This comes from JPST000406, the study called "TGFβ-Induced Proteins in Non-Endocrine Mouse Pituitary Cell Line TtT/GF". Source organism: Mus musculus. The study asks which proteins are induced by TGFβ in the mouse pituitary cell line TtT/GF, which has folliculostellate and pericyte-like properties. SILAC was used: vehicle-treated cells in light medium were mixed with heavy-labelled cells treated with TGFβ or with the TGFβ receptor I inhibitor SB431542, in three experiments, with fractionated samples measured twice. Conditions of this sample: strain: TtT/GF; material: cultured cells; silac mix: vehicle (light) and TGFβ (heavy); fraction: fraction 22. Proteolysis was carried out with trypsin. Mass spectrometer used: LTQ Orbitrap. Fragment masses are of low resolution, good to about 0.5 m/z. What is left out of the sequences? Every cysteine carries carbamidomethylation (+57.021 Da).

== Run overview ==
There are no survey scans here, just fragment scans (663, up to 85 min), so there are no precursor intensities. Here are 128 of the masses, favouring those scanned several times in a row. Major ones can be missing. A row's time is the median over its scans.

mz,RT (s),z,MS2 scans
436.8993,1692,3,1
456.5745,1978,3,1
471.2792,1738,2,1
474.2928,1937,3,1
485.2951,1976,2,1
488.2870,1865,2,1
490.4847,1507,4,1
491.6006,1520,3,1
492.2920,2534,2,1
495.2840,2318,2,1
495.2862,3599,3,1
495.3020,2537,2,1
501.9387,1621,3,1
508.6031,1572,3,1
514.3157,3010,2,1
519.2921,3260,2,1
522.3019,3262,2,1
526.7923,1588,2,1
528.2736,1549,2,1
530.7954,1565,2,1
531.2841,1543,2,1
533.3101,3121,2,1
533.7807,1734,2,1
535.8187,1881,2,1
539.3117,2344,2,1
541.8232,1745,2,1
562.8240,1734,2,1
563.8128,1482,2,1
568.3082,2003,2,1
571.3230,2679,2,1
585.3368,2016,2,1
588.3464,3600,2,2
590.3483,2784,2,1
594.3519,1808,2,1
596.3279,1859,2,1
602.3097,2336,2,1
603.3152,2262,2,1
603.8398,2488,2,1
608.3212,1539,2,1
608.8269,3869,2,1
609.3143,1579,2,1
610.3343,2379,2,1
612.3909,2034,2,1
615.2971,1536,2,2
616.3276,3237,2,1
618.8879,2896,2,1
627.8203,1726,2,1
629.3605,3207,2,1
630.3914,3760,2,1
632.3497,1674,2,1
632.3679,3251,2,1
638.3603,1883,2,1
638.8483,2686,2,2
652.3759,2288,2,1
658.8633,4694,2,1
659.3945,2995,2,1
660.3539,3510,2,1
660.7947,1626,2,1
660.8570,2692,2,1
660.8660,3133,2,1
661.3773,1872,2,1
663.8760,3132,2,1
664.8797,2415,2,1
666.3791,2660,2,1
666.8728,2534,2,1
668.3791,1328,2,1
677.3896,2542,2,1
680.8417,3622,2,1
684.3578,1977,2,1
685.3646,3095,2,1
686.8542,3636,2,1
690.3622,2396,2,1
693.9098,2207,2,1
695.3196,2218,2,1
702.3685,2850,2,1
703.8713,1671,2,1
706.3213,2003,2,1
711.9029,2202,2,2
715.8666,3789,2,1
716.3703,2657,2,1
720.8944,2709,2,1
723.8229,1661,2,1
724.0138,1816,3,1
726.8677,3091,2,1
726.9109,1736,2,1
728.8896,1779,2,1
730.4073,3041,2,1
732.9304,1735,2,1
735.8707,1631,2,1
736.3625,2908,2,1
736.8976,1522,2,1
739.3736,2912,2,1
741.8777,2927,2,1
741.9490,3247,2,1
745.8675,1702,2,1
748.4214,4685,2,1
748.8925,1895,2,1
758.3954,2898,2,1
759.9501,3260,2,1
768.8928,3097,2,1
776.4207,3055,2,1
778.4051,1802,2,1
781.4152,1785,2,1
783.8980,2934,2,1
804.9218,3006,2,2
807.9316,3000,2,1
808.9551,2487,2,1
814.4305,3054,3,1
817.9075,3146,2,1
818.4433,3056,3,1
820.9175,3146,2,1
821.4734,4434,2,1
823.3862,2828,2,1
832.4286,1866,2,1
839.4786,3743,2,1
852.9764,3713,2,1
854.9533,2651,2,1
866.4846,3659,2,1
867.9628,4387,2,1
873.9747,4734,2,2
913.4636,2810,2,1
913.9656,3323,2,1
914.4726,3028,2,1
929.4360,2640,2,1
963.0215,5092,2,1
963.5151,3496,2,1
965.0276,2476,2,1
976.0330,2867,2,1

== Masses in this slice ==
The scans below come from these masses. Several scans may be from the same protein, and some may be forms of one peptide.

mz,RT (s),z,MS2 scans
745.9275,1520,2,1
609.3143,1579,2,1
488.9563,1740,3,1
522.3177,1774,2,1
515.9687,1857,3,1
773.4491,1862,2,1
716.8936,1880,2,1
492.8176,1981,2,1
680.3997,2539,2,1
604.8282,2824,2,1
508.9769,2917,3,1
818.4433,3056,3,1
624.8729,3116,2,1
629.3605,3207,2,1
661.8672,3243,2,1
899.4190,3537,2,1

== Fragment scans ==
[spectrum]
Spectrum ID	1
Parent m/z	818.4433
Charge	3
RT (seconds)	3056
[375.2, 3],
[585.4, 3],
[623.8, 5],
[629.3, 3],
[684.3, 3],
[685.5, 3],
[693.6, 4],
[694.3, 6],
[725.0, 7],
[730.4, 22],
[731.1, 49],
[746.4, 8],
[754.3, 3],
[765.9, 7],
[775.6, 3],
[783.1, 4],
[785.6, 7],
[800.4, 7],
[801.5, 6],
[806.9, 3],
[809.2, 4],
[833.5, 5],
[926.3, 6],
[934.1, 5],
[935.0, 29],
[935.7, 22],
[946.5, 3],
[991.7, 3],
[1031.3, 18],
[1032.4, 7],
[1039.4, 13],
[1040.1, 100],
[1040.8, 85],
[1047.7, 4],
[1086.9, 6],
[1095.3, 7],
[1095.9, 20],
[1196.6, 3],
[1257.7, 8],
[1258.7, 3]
Top candidate: VFQPLPHENK[+6.0201]PLTLSSYQTNK[+6.0201] (confidence 90%)
Peak annotations:
  375.2 b3
  585.4 b5
  629.3 y11++
  746.4 y6
  833.5 y7
  935.0 y16++
  946.5 y8
  991.7 y17++
  1031.3 y18-H2O++
  1040.1 y18++
  1047.7 y9
  1196.6 b10
  1257.7 y11
  1258.7 y11 isotope

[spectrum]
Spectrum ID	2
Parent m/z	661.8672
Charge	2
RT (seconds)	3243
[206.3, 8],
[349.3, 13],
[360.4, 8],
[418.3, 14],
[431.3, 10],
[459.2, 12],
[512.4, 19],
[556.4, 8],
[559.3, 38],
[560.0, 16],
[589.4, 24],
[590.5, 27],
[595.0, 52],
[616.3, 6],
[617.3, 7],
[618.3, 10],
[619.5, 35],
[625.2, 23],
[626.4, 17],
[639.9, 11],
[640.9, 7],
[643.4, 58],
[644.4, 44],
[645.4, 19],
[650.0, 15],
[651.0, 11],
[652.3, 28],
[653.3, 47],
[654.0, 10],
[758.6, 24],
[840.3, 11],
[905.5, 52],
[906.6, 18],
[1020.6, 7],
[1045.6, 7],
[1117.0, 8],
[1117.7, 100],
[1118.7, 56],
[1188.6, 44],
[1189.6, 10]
Top candidate: K[+6.0201]APDFVFYAPR[+6.0201] (confidence 99%)
Peak annotations:
  206.3 b2
  349.3 y3
  418.3 b4
  512.4 y4
  559.3 y9++
  595.0 y10++
  653.3 precursor-H2O++
  758.6 y6
  905.5 y7
  906.6 y7 isotope
  1020.6 y8
  1045.6 b9
  1117.7 y9
  1118.7 y9 isotope
  1188.6 y10
  1189.6 y10 isotope

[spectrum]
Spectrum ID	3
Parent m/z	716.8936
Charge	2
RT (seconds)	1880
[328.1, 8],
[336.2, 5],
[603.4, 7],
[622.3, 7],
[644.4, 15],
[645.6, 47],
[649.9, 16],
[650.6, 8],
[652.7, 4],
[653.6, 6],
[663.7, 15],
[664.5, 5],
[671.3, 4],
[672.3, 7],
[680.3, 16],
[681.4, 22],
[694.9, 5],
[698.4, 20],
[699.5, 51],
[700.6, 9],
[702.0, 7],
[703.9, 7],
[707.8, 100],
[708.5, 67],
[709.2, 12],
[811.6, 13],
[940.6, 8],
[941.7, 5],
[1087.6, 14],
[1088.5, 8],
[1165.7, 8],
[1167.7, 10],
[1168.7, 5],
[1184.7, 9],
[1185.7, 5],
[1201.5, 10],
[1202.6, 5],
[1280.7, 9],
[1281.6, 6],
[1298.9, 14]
Top candidate: K[+6.0201]PNFEVGSSSQLK[+6.0201] (confidence 99%)
Peak annotations:
  622.3 b5
  649.9 y12++
  707.8 precursor-H2O++
  811.6 y8
  940.6 y9
  941.7 y9 isotope
  1087.6 y10
  1088.5 y10 isotope
  1167.7 b11
  1168.7 b11 isotope
  1184.7 y11-NH3
  1185.7 y11-NH3 isotope
  1201.5 y11
  1202.6 y11 isotope
  1280.7 b12
  1298.9 y12

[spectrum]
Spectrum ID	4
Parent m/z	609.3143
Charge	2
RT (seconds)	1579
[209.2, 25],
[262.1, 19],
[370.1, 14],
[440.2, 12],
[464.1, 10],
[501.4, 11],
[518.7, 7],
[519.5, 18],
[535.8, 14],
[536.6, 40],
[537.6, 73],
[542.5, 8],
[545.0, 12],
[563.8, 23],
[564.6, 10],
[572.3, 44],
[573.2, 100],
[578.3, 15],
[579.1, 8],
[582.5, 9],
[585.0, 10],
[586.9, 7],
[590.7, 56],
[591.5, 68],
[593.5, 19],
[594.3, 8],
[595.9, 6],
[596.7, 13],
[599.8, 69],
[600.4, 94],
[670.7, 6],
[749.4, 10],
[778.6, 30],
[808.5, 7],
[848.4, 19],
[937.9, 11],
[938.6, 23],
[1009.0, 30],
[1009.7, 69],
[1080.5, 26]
Top candidate: unassigned

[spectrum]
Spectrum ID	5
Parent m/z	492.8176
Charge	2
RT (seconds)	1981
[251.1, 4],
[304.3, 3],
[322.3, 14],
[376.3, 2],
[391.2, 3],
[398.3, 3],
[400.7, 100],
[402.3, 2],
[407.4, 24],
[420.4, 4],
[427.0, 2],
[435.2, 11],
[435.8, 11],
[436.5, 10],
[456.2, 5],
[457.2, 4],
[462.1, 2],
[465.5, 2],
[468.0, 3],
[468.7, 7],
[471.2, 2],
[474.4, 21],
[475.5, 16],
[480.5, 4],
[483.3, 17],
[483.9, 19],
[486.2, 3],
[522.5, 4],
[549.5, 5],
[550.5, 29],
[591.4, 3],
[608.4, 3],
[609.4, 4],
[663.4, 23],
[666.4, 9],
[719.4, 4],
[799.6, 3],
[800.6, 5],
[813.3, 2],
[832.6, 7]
Top candidate: LAHLGVQIK[+6.0201] (confidence 99%)
Peak annotations:
  304.3 b3-H2O
  322.3 b3
  376.3 y3-H2O
  400.7 y7++
  407.4 a4
  435.2 b4
  436.5 y8++
  474.4 b5-H2O
  483.9 precursor-H2O++
  550.5 y5
  591.4 b6
  663.4 y6
  719.4 b7
  800.6 y7
  832.6 b8

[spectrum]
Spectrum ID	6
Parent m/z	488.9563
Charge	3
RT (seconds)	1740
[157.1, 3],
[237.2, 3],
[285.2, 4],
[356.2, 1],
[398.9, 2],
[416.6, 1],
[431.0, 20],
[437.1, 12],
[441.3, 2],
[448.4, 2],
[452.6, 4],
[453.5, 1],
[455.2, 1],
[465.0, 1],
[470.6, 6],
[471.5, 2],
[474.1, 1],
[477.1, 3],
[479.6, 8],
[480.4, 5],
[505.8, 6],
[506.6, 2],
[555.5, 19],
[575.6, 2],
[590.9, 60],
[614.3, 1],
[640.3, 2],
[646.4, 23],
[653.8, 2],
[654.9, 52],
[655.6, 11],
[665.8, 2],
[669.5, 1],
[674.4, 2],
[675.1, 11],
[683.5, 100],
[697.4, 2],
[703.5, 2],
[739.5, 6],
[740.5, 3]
Top candidate: VGQAVDVVGQAGK[+6.0201]PK[+6.0201] (confidence 99%)
Peak annotations:
  157.1 b2
  285.2 b3
  398.9 y8++
  431.0 y13-H2O+++
  437.1 y13+++ or b5-H2O
  441.3 y4
  448.4 y9++
  505.8 y10++
  555.5 y11++
  590.9 y12++
  654.9 y13++
  674.4 y14-H2O++
  683.5 y14++

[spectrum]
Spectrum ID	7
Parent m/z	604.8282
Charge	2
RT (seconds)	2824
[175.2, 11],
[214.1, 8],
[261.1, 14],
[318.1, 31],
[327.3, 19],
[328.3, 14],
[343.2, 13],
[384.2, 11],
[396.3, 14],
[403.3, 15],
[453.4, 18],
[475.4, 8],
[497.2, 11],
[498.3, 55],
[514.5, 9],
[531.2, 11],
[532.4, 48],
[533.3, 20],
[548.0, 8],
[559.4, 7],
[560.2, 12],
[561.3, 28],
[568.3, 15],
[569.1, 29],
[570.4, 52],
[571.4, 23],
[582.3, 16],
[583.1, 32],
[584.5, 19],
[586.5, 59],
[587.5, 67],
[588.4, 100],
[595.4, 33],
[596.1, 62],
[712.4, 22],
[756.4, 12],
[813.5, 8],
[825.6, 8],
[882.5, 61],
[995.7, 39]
Top candidate: NVIGLQMGTNR[+6.0201] (confidence 99%)
Peak annotations:
  214.1 b2
  327.3 b3
  396.3 y3
  453.4 y4
  498.3 y9++
  548.0 y10++
  584.5 y5
  596.1 precursor-H2O++
  712.4 y6
  756.4 b7
  813.5 b8
  825.6 y7
  882.5 y8
  995.7 y9

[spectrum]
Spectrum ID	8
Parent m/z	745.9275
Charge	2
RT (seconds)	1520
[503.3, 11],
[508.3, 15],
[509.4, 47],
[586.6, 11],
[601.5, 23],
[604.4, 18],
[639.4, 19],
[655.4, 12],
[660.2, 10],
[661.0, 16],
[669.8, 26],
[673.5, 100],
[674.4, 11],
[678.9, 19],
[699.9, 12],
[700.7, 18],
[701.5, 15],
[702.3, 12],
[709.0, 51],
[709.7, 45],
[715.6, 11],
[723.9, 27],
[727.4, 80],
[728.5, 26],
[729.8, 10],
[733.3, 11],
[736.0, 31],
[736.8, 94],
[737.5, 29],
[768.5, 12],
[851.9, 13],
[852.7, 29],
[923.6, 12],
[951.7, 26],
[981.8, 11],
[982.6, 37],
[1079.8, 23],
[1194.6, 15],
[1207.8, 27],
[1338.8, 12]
Top candidate: R[+6.0201]K[+6.0201]PDTIEVQQMK[+6.0201] (confidence 99%)
Peak annotations:
  509.4 b4
  639.4 y5
  736.8 precursor-H2O++
  768.5 y6
  852.7 b7
  951.7 b8
  982.6 y8
  1079.8 b9
  1207.8 b10
  1338.8 b11

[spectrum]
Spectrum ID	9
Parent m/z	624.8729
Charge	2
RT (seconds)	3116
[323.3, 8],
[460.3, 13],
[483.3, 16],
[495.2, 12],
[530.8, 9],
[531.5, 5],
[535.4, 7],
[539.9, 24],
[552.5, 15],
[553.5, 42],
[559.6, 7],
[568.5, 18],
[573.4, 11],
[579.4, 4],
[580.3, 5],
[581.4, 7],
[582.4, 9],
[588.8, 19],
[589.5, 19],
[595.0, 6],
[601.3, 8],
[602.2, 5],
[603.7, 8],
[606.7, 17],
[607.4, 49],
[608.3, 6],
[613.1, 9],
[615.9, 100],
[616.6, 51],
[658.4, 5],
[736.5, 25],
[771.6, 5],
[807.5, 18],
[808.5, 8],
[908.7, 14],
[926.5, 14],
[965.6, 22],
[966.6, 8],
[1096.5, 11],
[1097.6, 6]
Top candidate: LGLGTAYIHGIK[+6.0201] (confidence 99%)
Peak annotations:
  323.3 y3 or b4-H2O
  460.3 y4
  483.3 y9++ or b10-H2O++
  495.2 b6-H2O
  530.8 y10-H2O++
  539.9 y10++ or b11-H2O++
  568.5 y11++
  573.4 y5
  615.9 precursor-H2O++
  658.4 b7-H2O
  736.5 y6
  771.6 b8-H2O
  807.5 y7
  808.5 y7 isotope
  908.7 y8
  926.5 b9
  965.6 y9
  966.6 y9 isotope
  1096.5 b11
  1097.6 b11 isotope

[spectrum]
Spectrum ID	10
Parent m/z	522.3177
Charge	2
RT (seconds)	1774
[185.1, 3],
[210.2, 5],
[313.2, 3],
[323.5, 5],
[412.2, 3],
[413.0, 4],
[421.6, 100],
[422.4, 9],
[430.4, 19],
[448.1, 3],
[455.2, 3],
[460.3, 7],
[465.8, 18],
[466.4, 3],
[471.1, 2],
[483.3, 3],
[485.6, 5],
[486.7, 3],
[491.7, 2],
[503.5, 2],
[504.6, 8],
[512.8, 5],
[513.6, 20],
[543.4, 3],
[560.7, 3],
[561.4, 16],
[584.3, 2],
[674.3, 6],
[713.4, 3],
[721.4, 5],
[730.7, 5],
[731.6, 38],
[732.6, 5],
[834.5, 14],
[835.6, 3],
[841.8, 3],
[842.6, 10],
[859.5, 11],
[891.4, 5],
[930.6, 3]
Top candidate: LAQGLTHLGK[+6.0201] (confidence 99%)
Peak annotations:
  185.1 b2
  210.2 y2
  313.2 b3
  421.6 y8-H2O++
  430.4 y8++
  460.3 y4
  465.8 y9++
  483.3 b5
  513.6 precursor-H2O++
  543.4 y5-H2O
  561.4 y5
  584.3 b6
  713.4 y7-H2O
  721.4 b7
  731.6 y7
  732.6 y7 isotope
  834.5 b8
  835.6 b8 isotope
  859.5 y8
  891.4 b9
  930.6 y9

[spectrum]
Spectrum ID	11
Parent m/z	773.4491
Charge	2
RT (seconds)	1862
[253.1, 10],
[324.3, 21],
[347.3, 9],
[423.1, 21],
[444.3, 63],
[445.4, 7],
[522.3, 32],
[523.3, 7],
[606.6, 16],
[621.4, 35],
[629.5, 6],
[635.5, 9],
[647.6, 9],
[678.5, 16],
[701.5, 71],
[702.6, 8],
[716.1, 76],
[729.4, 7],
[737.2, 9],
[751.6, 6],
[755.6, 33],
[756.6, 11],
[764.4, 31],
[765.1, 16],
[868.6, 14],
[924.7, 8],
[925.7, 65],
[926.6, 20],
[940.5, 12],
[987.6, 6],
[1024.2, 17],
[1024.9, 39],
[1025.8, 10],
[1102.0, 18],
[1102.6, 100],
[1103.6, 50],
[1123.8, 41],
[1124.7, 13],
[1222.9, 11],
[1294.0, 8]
Top candidate: DHAVVVGVYR[+6.0201]PPPK[+6.0201] (confidence 99%)
Peak annotations:
  253.1 b2
  324.3 b3
  347.3 y3
  423.1 b4
  444.3 y4
  445.4 y4 isotope
  522.3 b5
  523.3 b5 isotope
  606.6 y5
  621.4 b6
  647.6 y12++
  678.5 b7
  716.1 y13++
  751.6 y6-H2O
  764.4 precursor-H2O++
  868.6 y7
  925.7 y8
  926.6 y8 isotope
  940.5 b9
  1024.9 y9
  1025.8 y9 isotope
  1102.6 b10
  1103.6 b10 isotope
  1123.8 y10
  1124.7 y10 isotope
  1222.9 y11
  1294.0 y12

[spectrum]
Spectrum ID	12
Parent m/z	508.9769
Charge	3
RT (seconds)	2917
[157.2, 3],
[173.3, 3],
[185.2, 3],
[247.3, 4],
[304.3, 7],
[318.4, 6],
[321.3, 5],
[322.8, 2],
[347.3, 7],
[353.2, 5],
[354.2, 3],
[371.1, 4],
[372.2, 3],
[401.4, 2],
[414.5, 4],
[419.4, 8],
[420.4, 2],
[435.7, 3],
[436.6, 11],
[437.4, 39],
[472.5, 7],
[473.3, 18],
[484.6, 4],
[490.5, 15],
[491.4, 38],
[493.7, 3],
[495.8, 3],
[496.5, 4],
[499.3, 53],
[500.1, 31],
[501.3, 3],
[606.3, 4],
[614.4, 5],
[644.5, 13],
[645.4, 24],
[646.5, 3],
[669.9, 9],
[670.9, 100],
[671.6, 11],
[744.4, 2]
Top candidate: no reliable match

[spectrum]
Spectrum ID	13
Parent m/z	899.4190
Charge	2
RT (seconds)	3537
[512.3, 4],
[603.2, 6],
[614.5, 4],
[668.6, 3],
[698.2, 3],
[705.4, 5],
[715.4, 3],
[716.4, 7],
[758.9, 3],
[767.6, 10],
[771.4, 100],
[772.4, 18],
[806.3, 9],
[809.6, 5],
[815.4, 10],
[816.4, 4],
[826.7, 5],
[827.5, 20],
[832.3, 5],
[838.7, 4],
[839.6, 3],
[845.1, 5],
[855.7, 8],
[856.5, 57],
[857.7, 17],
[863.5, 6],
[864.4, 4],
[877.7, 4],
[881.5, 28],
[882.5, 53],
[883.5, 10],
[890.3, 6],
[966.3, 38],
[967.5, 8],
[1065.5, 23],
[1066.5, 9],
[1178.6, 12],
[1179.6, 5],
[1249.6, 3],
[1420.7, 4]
Top candidate: TYLGNALVCTCYGGSR[+6.0201] (confidence 99%)
Peak annotations:
  603.2 b6-NH3
  715.4 b7-H2O
  716.4 b7-NH3
  767.6 y14++
  806.3 y7
  815.4 b8-NH3
  816.4 b8-NH3 isotope
  832.3 b8
  890.3 precursor-H2O++
  966.3 y8
  967.5 y8 isotope
  1065.5 y9
  1066.5 y9 isotope
  1178.6 y10
  1179.6 y10 isotope
  1249.6 y11
  1420.7 y13

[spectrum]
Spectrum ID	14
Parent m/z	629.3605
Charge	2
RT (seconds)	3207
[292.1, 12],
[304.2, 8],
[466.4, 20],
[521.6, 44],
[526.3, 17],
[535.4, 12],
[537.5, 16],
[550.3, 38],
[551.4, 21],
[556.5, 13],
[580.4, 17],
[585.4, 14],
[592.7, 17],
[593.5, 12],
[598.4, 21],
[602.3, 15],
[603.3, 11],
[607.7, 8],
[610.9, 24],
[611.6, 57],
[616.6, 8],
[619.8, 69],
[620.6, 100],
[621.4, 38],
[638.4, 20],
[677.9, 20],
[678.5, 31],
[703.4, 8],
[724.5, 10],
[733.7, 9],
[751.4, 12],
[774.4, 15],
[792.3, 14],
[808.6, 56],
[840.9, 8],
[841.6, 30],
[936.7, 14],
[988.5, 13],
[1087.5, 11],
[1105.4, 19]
Top candidate: GTYQGLTATVLK[+6.0201] (confidence 99%)
Peak annotations:
  304.2 b3-H2O
  466.4 y4
  537.5 y5
  550.3 y10++
  602.3 b6-H2O
  620.6 precursor-H2O++
  638.4 y6
  703.4 b7-H2O
  751.4 y7
  774.4 b8-H2O
  792.3 b8
  808.6 y8
  936.7 y9
  1087.5 b11-H2O
  1105.4 b11

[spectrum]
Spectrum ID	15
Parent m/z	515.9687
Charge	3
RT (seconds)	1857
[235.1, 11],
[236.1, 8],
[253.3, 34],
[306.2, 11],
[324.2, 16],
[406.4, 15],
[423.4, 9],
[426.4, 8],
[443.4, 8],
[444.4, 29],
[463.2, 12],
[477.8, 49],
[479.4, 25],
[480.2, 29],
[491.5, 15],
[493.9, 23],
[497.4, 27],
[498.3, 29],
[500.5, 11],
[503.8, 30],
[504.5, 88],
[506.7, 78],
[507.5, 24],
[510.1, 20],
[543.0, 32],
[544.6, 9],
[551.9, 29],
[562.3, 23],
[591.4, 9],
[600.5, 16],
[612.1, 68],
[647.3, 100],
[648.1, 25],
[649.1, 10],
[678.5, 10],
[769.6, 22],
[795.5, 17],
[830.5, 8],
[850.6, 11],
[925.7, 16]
The same neutral mass as scan 11, at another charge and at about the same time. Recurring here: scan 11's b2, b3, b4, b7, y4, y8 and y12++.
Top candidate: DHAVVVGVYR[+6.0201]PPPK[+6.0201] (confidence 99%)
Peak annotations:
  235.1 b2-H2O
  253.3 b2
  306.2 b3-H2O
  324.2 b3
  423.4 b4
  444.4 y4
  463.2 y8++
  477.8 y13+++
  510.1 precursor-H2O+++
  543.0 b10-H2O++
  551.9 b10++
  562.3 y10++
  600.5 b11++
  612.1 y11++
  647.3 y12++
  678.5 b7
  769.6 y6
  925.7 y8

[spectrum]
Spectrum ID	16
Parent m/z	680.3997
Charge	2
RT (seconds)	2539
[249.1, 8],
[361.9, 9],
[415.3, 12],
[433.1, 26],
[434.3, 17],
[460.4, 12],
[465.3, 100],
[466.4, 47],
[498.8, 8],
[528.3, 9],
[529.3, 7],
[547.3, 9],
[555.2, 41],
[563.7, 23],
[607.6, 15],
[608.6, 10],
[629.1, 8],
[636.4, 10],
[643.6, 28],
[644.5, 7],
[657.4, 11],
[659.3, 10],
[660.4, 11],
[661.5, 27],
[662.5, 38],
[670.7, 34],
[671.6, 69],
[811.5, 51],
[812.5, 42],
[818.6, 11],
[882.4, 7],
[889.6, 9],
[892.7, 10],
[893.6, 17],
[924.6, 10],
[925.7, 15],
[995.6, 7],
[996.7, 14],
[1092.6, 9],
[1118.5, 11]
Top candidate: LQTQASATVPIPK[+6.0201] (confidence 99%)
Peak annotations:
  460.4 y4
  629.1 b6
  660.4 y6
  671.6 precursor-H2O++
  818.6 y8
  882.4 b9-H2O
  889.6 y9
  1092.6 b11-H2O
  1118.5 y11

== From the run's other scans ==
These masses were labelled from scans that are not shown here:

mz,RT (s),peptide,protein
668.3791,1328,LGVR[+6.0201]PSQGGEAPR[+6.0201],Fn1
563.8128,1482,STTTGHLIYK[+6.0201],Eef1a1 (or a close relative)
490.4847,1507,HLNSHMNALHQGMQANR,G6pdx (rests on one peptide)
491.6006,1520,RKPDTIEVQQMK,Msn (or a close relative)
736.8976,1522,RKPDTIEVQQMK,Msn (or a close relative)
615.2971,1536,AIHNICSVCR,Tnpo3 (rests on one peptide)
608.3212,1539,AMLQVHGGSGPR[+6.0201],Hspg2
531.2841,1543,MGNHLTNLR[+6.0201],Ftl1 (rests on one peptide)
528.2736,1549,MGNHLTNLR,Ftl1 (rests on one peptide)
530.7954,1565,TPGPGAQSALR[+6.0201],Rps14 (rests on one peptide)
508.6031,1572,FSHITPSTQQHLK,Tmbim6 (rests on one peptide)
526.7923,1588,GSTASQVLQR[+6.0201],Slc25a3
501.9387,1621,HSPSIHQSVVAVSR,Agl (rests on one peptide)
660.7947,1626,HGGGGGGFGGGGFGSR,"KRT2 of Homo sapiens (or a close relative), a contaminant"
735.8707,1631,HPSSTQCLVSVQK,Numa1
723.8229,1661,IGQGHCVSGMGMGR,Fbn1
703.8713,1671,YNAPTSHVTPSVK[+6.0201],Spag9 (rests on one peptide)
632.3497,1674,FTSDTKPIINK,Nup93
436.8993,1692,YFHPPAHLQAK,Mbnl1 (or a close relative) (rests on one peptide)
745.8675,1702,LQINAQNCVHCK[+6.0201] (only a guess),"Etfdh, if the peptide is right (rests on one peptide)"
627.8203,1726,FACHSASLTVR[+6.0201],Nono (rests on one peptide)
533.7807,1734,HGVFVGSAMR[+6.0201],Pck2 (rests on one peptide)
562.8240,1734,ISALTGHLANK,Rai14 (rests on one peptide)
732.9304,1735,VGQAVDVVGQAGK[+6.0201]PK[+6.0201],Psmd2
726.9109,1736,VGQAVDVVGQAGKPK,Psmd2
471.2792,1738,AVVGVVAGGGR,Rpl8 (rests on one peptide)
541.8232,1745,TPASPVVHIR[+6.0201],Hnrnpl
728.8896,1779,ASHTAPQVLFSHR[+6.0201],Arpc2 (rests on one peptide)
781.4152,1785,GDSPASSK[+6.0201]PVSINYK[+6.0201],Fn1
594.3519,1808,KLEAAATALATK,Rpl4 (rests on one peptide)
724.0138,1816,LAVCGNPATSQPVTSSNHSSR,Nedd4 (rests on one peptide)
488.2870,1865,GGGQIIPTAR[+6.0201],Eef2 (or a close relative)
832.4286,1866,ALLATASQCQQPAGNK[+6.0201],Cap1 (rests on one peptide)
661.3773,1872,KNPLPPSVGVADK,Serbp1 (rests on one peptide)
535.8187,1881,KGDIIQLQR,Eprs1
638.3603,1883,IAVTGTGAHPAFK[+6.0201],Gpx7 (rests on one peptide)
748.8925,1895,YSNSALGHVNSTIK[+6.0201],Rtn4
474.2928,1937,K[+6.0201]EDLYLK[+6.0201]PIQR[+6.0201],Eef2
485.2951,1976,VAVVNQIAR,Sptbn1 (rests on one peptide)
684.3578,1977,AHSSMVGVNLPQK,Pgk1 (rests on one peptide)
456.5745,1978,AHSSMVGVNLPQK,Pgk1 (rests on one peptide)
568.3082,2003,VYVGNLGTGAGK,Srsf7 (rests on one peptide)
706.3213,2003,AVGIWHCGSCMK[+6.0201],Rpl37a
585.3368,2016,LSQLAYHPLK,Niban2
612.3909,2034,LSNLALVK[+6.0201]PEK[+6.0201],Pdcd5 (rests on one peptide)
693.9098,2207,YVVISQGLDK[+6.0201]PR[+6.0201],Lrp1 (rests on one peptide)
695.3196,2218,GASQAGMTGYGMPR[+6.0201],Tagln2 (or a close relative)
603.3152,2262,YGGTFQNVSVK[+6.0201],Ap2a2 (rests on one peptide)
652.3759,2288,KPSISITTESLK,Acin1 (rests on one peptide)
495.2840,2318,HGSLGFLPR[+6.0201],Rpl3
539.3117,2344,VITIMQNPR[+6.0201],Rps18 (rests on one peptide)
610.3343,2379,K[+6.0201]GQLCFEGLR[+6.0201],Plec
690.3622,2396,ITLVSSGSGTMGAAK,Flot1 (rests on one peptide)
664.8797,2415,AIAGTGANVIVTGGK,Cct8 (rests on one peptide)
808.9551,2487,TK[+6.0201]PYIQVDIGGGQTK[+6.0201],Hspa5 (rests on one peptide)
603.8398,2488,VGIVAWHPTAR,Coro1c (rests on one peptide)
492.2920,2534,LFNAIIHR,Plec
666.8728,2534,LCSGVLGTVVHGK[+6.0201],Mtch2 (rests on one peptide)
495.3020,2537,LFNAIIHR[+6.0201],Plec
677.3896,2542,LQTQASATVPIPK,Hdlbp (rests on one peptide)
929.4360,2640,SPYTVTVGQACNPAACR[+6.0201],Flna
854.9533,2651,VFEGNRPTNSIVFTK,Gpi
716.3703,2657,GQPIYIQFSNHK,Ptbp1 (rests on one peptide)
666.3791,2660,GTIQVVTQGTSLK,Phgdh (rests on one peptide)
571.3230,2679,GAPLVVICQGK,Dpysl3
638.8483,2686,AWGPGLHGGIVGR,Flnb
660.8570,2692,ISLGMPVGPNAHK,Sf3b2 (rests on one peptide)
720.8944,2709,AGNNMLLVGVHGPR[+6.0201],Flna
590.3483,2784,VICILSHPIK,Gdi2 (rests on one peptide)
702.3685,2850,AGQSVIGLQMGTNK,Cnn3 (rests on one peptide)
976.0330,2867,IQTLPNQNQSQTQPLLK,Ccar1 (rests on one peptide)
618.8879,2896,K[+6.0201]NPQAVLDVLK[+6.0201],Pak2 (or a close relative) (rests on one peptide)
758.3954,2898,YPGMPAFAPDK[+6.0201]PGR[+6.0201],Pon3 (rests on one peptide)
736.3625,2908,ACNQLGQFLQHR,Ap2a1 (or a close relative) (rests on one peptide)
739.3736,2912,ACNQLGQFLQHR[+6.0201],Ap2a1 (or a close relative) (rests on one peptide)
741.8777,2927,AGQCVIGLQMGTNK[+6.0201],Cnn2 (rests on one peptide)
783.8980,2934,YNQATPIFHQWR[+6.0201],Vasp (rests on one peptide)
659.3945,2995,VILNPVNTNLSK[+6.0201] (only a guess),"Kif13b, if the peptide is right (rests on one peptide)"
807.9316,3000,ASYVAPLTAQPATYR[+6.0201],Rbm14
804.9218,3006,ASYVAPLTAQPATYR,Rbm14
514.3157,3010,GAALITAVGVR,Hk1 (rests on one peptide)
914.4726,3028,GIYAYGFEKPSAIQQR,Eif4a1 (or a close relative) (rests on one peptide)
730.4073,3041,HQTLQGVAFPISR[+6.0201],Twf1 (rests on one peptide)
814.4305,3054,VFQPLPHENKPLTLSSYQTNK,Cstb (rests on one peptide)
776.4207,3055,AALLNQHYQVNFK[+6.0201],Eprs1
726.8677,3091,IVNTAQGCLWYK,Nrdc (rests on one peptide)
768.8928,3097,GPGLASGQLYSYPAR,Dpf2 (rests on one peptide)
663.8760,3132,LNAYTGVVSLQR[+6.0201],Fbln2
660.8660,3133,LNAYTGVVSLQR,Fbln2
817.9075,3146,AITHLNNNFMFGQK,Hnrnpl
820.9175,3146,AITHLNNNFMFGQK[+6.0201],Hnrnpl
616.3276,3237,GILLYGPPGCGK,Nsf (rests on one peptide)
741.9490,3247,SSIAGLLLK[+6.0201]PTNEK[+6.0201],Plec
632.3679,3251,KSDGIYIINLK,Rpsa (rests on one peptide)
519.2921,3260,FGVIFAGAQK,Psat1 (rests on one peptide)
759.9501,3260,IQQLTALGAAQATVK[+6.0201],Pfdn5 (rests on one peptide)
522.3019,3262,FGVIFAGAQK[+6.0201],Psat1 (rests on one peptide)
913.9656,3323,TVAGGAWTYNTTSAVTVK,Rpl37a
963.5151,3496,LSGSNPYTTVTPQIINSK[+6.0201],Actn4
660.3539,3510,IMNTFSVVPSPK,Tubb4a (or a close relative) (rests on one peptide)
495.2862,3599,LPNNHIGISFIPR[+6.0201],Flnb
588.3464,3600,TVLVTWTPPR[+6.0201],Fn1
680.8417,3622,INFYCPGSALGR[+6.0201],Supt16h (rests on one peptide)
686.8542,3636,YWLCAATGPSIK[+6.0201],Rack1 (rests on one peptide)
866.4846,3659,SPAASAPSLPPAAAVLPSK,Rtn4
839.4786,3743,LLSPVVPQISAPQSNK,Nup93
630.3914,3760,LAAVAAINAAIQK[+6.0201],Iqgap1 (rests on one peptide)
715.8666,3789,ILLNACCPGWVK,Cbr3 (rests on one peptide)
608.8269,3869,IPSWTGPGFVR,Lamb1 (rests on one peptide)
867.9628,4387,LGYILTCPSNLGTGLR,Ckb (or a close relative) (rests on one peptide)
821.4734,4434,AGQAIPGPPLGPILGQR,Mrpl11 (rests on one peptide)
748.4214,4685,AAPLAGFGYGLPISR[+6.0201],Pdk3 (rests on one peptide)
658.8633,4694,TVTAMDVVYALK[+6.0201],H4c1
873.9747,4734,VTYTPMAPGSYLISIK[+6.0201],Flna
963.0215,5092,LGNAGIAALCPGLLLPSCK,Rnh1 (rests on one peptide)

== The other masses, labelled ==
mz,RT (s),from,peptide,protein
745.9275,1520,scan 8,R[+6.0201]K[+6.0201]PDTIEVQQMK[+6.0201],Msn (or a close relative)
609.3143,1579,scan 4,unknown,-
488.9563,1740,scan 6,VGQAVDVVGQAGK[+6.0201]PK[+6.0201],Psmd2
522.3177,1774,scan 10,LAQGLTHLGK[+6.0201],Psmd2
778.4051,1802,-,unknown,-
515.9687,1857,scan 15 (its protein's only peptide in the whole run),DHAVVVGVYR[+6.0201]PPPK[+6.0201],Fbl (or a close relative) (rests on one peptide)
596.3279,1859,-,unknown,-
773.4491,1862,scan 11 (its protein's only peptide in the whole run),DHAVVVGVYR[+6.0201]PPPK[+6.0201],Fbl (or a close relative) (rests on one peptide)
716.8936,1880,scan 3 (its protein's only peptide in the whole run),K[+6.0201]PNFEVGSSSQLK[+6.0201],Ciapin1 (rests on one peptide)
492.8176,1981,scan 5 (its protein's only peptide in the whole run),LAHLGVQIK[+6.0201],Rpn1 (rests on one peptide)
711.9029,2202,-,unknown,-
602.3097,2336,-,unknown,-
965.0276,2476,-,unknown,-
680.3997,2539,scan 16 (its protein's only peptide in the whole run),LQTQASATVPIPK[+6.0201],Hdlbp (rests on one peptide)
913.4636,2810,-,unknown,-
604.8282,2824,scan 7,NVIGLQMGTNR[+6.0201],Tagln2
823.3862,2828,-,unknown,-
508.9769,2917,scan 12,unknown,-
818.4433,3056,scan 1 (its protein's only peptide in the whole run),VFQPLPHENK[+6.0201]PLTLSSYQTNK[+6.0201],Cstb (rests on one peptide)
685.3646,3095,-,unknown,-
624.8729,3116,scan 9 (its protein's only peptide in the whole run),LGLGTAYIHGIK[+6.0201],Dpm1 (rests on one peptide)
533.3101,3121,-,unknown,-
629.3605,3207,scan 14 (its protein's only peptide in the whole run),GTYQGLTATVLK[+6.0201],Slc25a1 (rests on one peptide)
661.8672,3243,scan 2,K[+6.0201]APDFVFYAPR[+6.0201],Msn (or a close relative)
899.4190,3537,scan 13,TYLGNALVCTCYGGSR[+6.0201],Fn1
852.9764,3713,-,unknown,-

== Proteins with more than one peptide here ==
- Scans 2 and 8: 2 peptides of Moesin (Msn, P26041). These scans cover residues 263-273 and 295-306 of its 577 residues. Each could also come from a close relative.
- Scans 6 and 10: 2 peptides of 26S proteasome non-ATPase regulatory subunit 2 (Psmd2, Q8VDM4). These scans cover residues 764-773 and 846-860 of its 908 residues.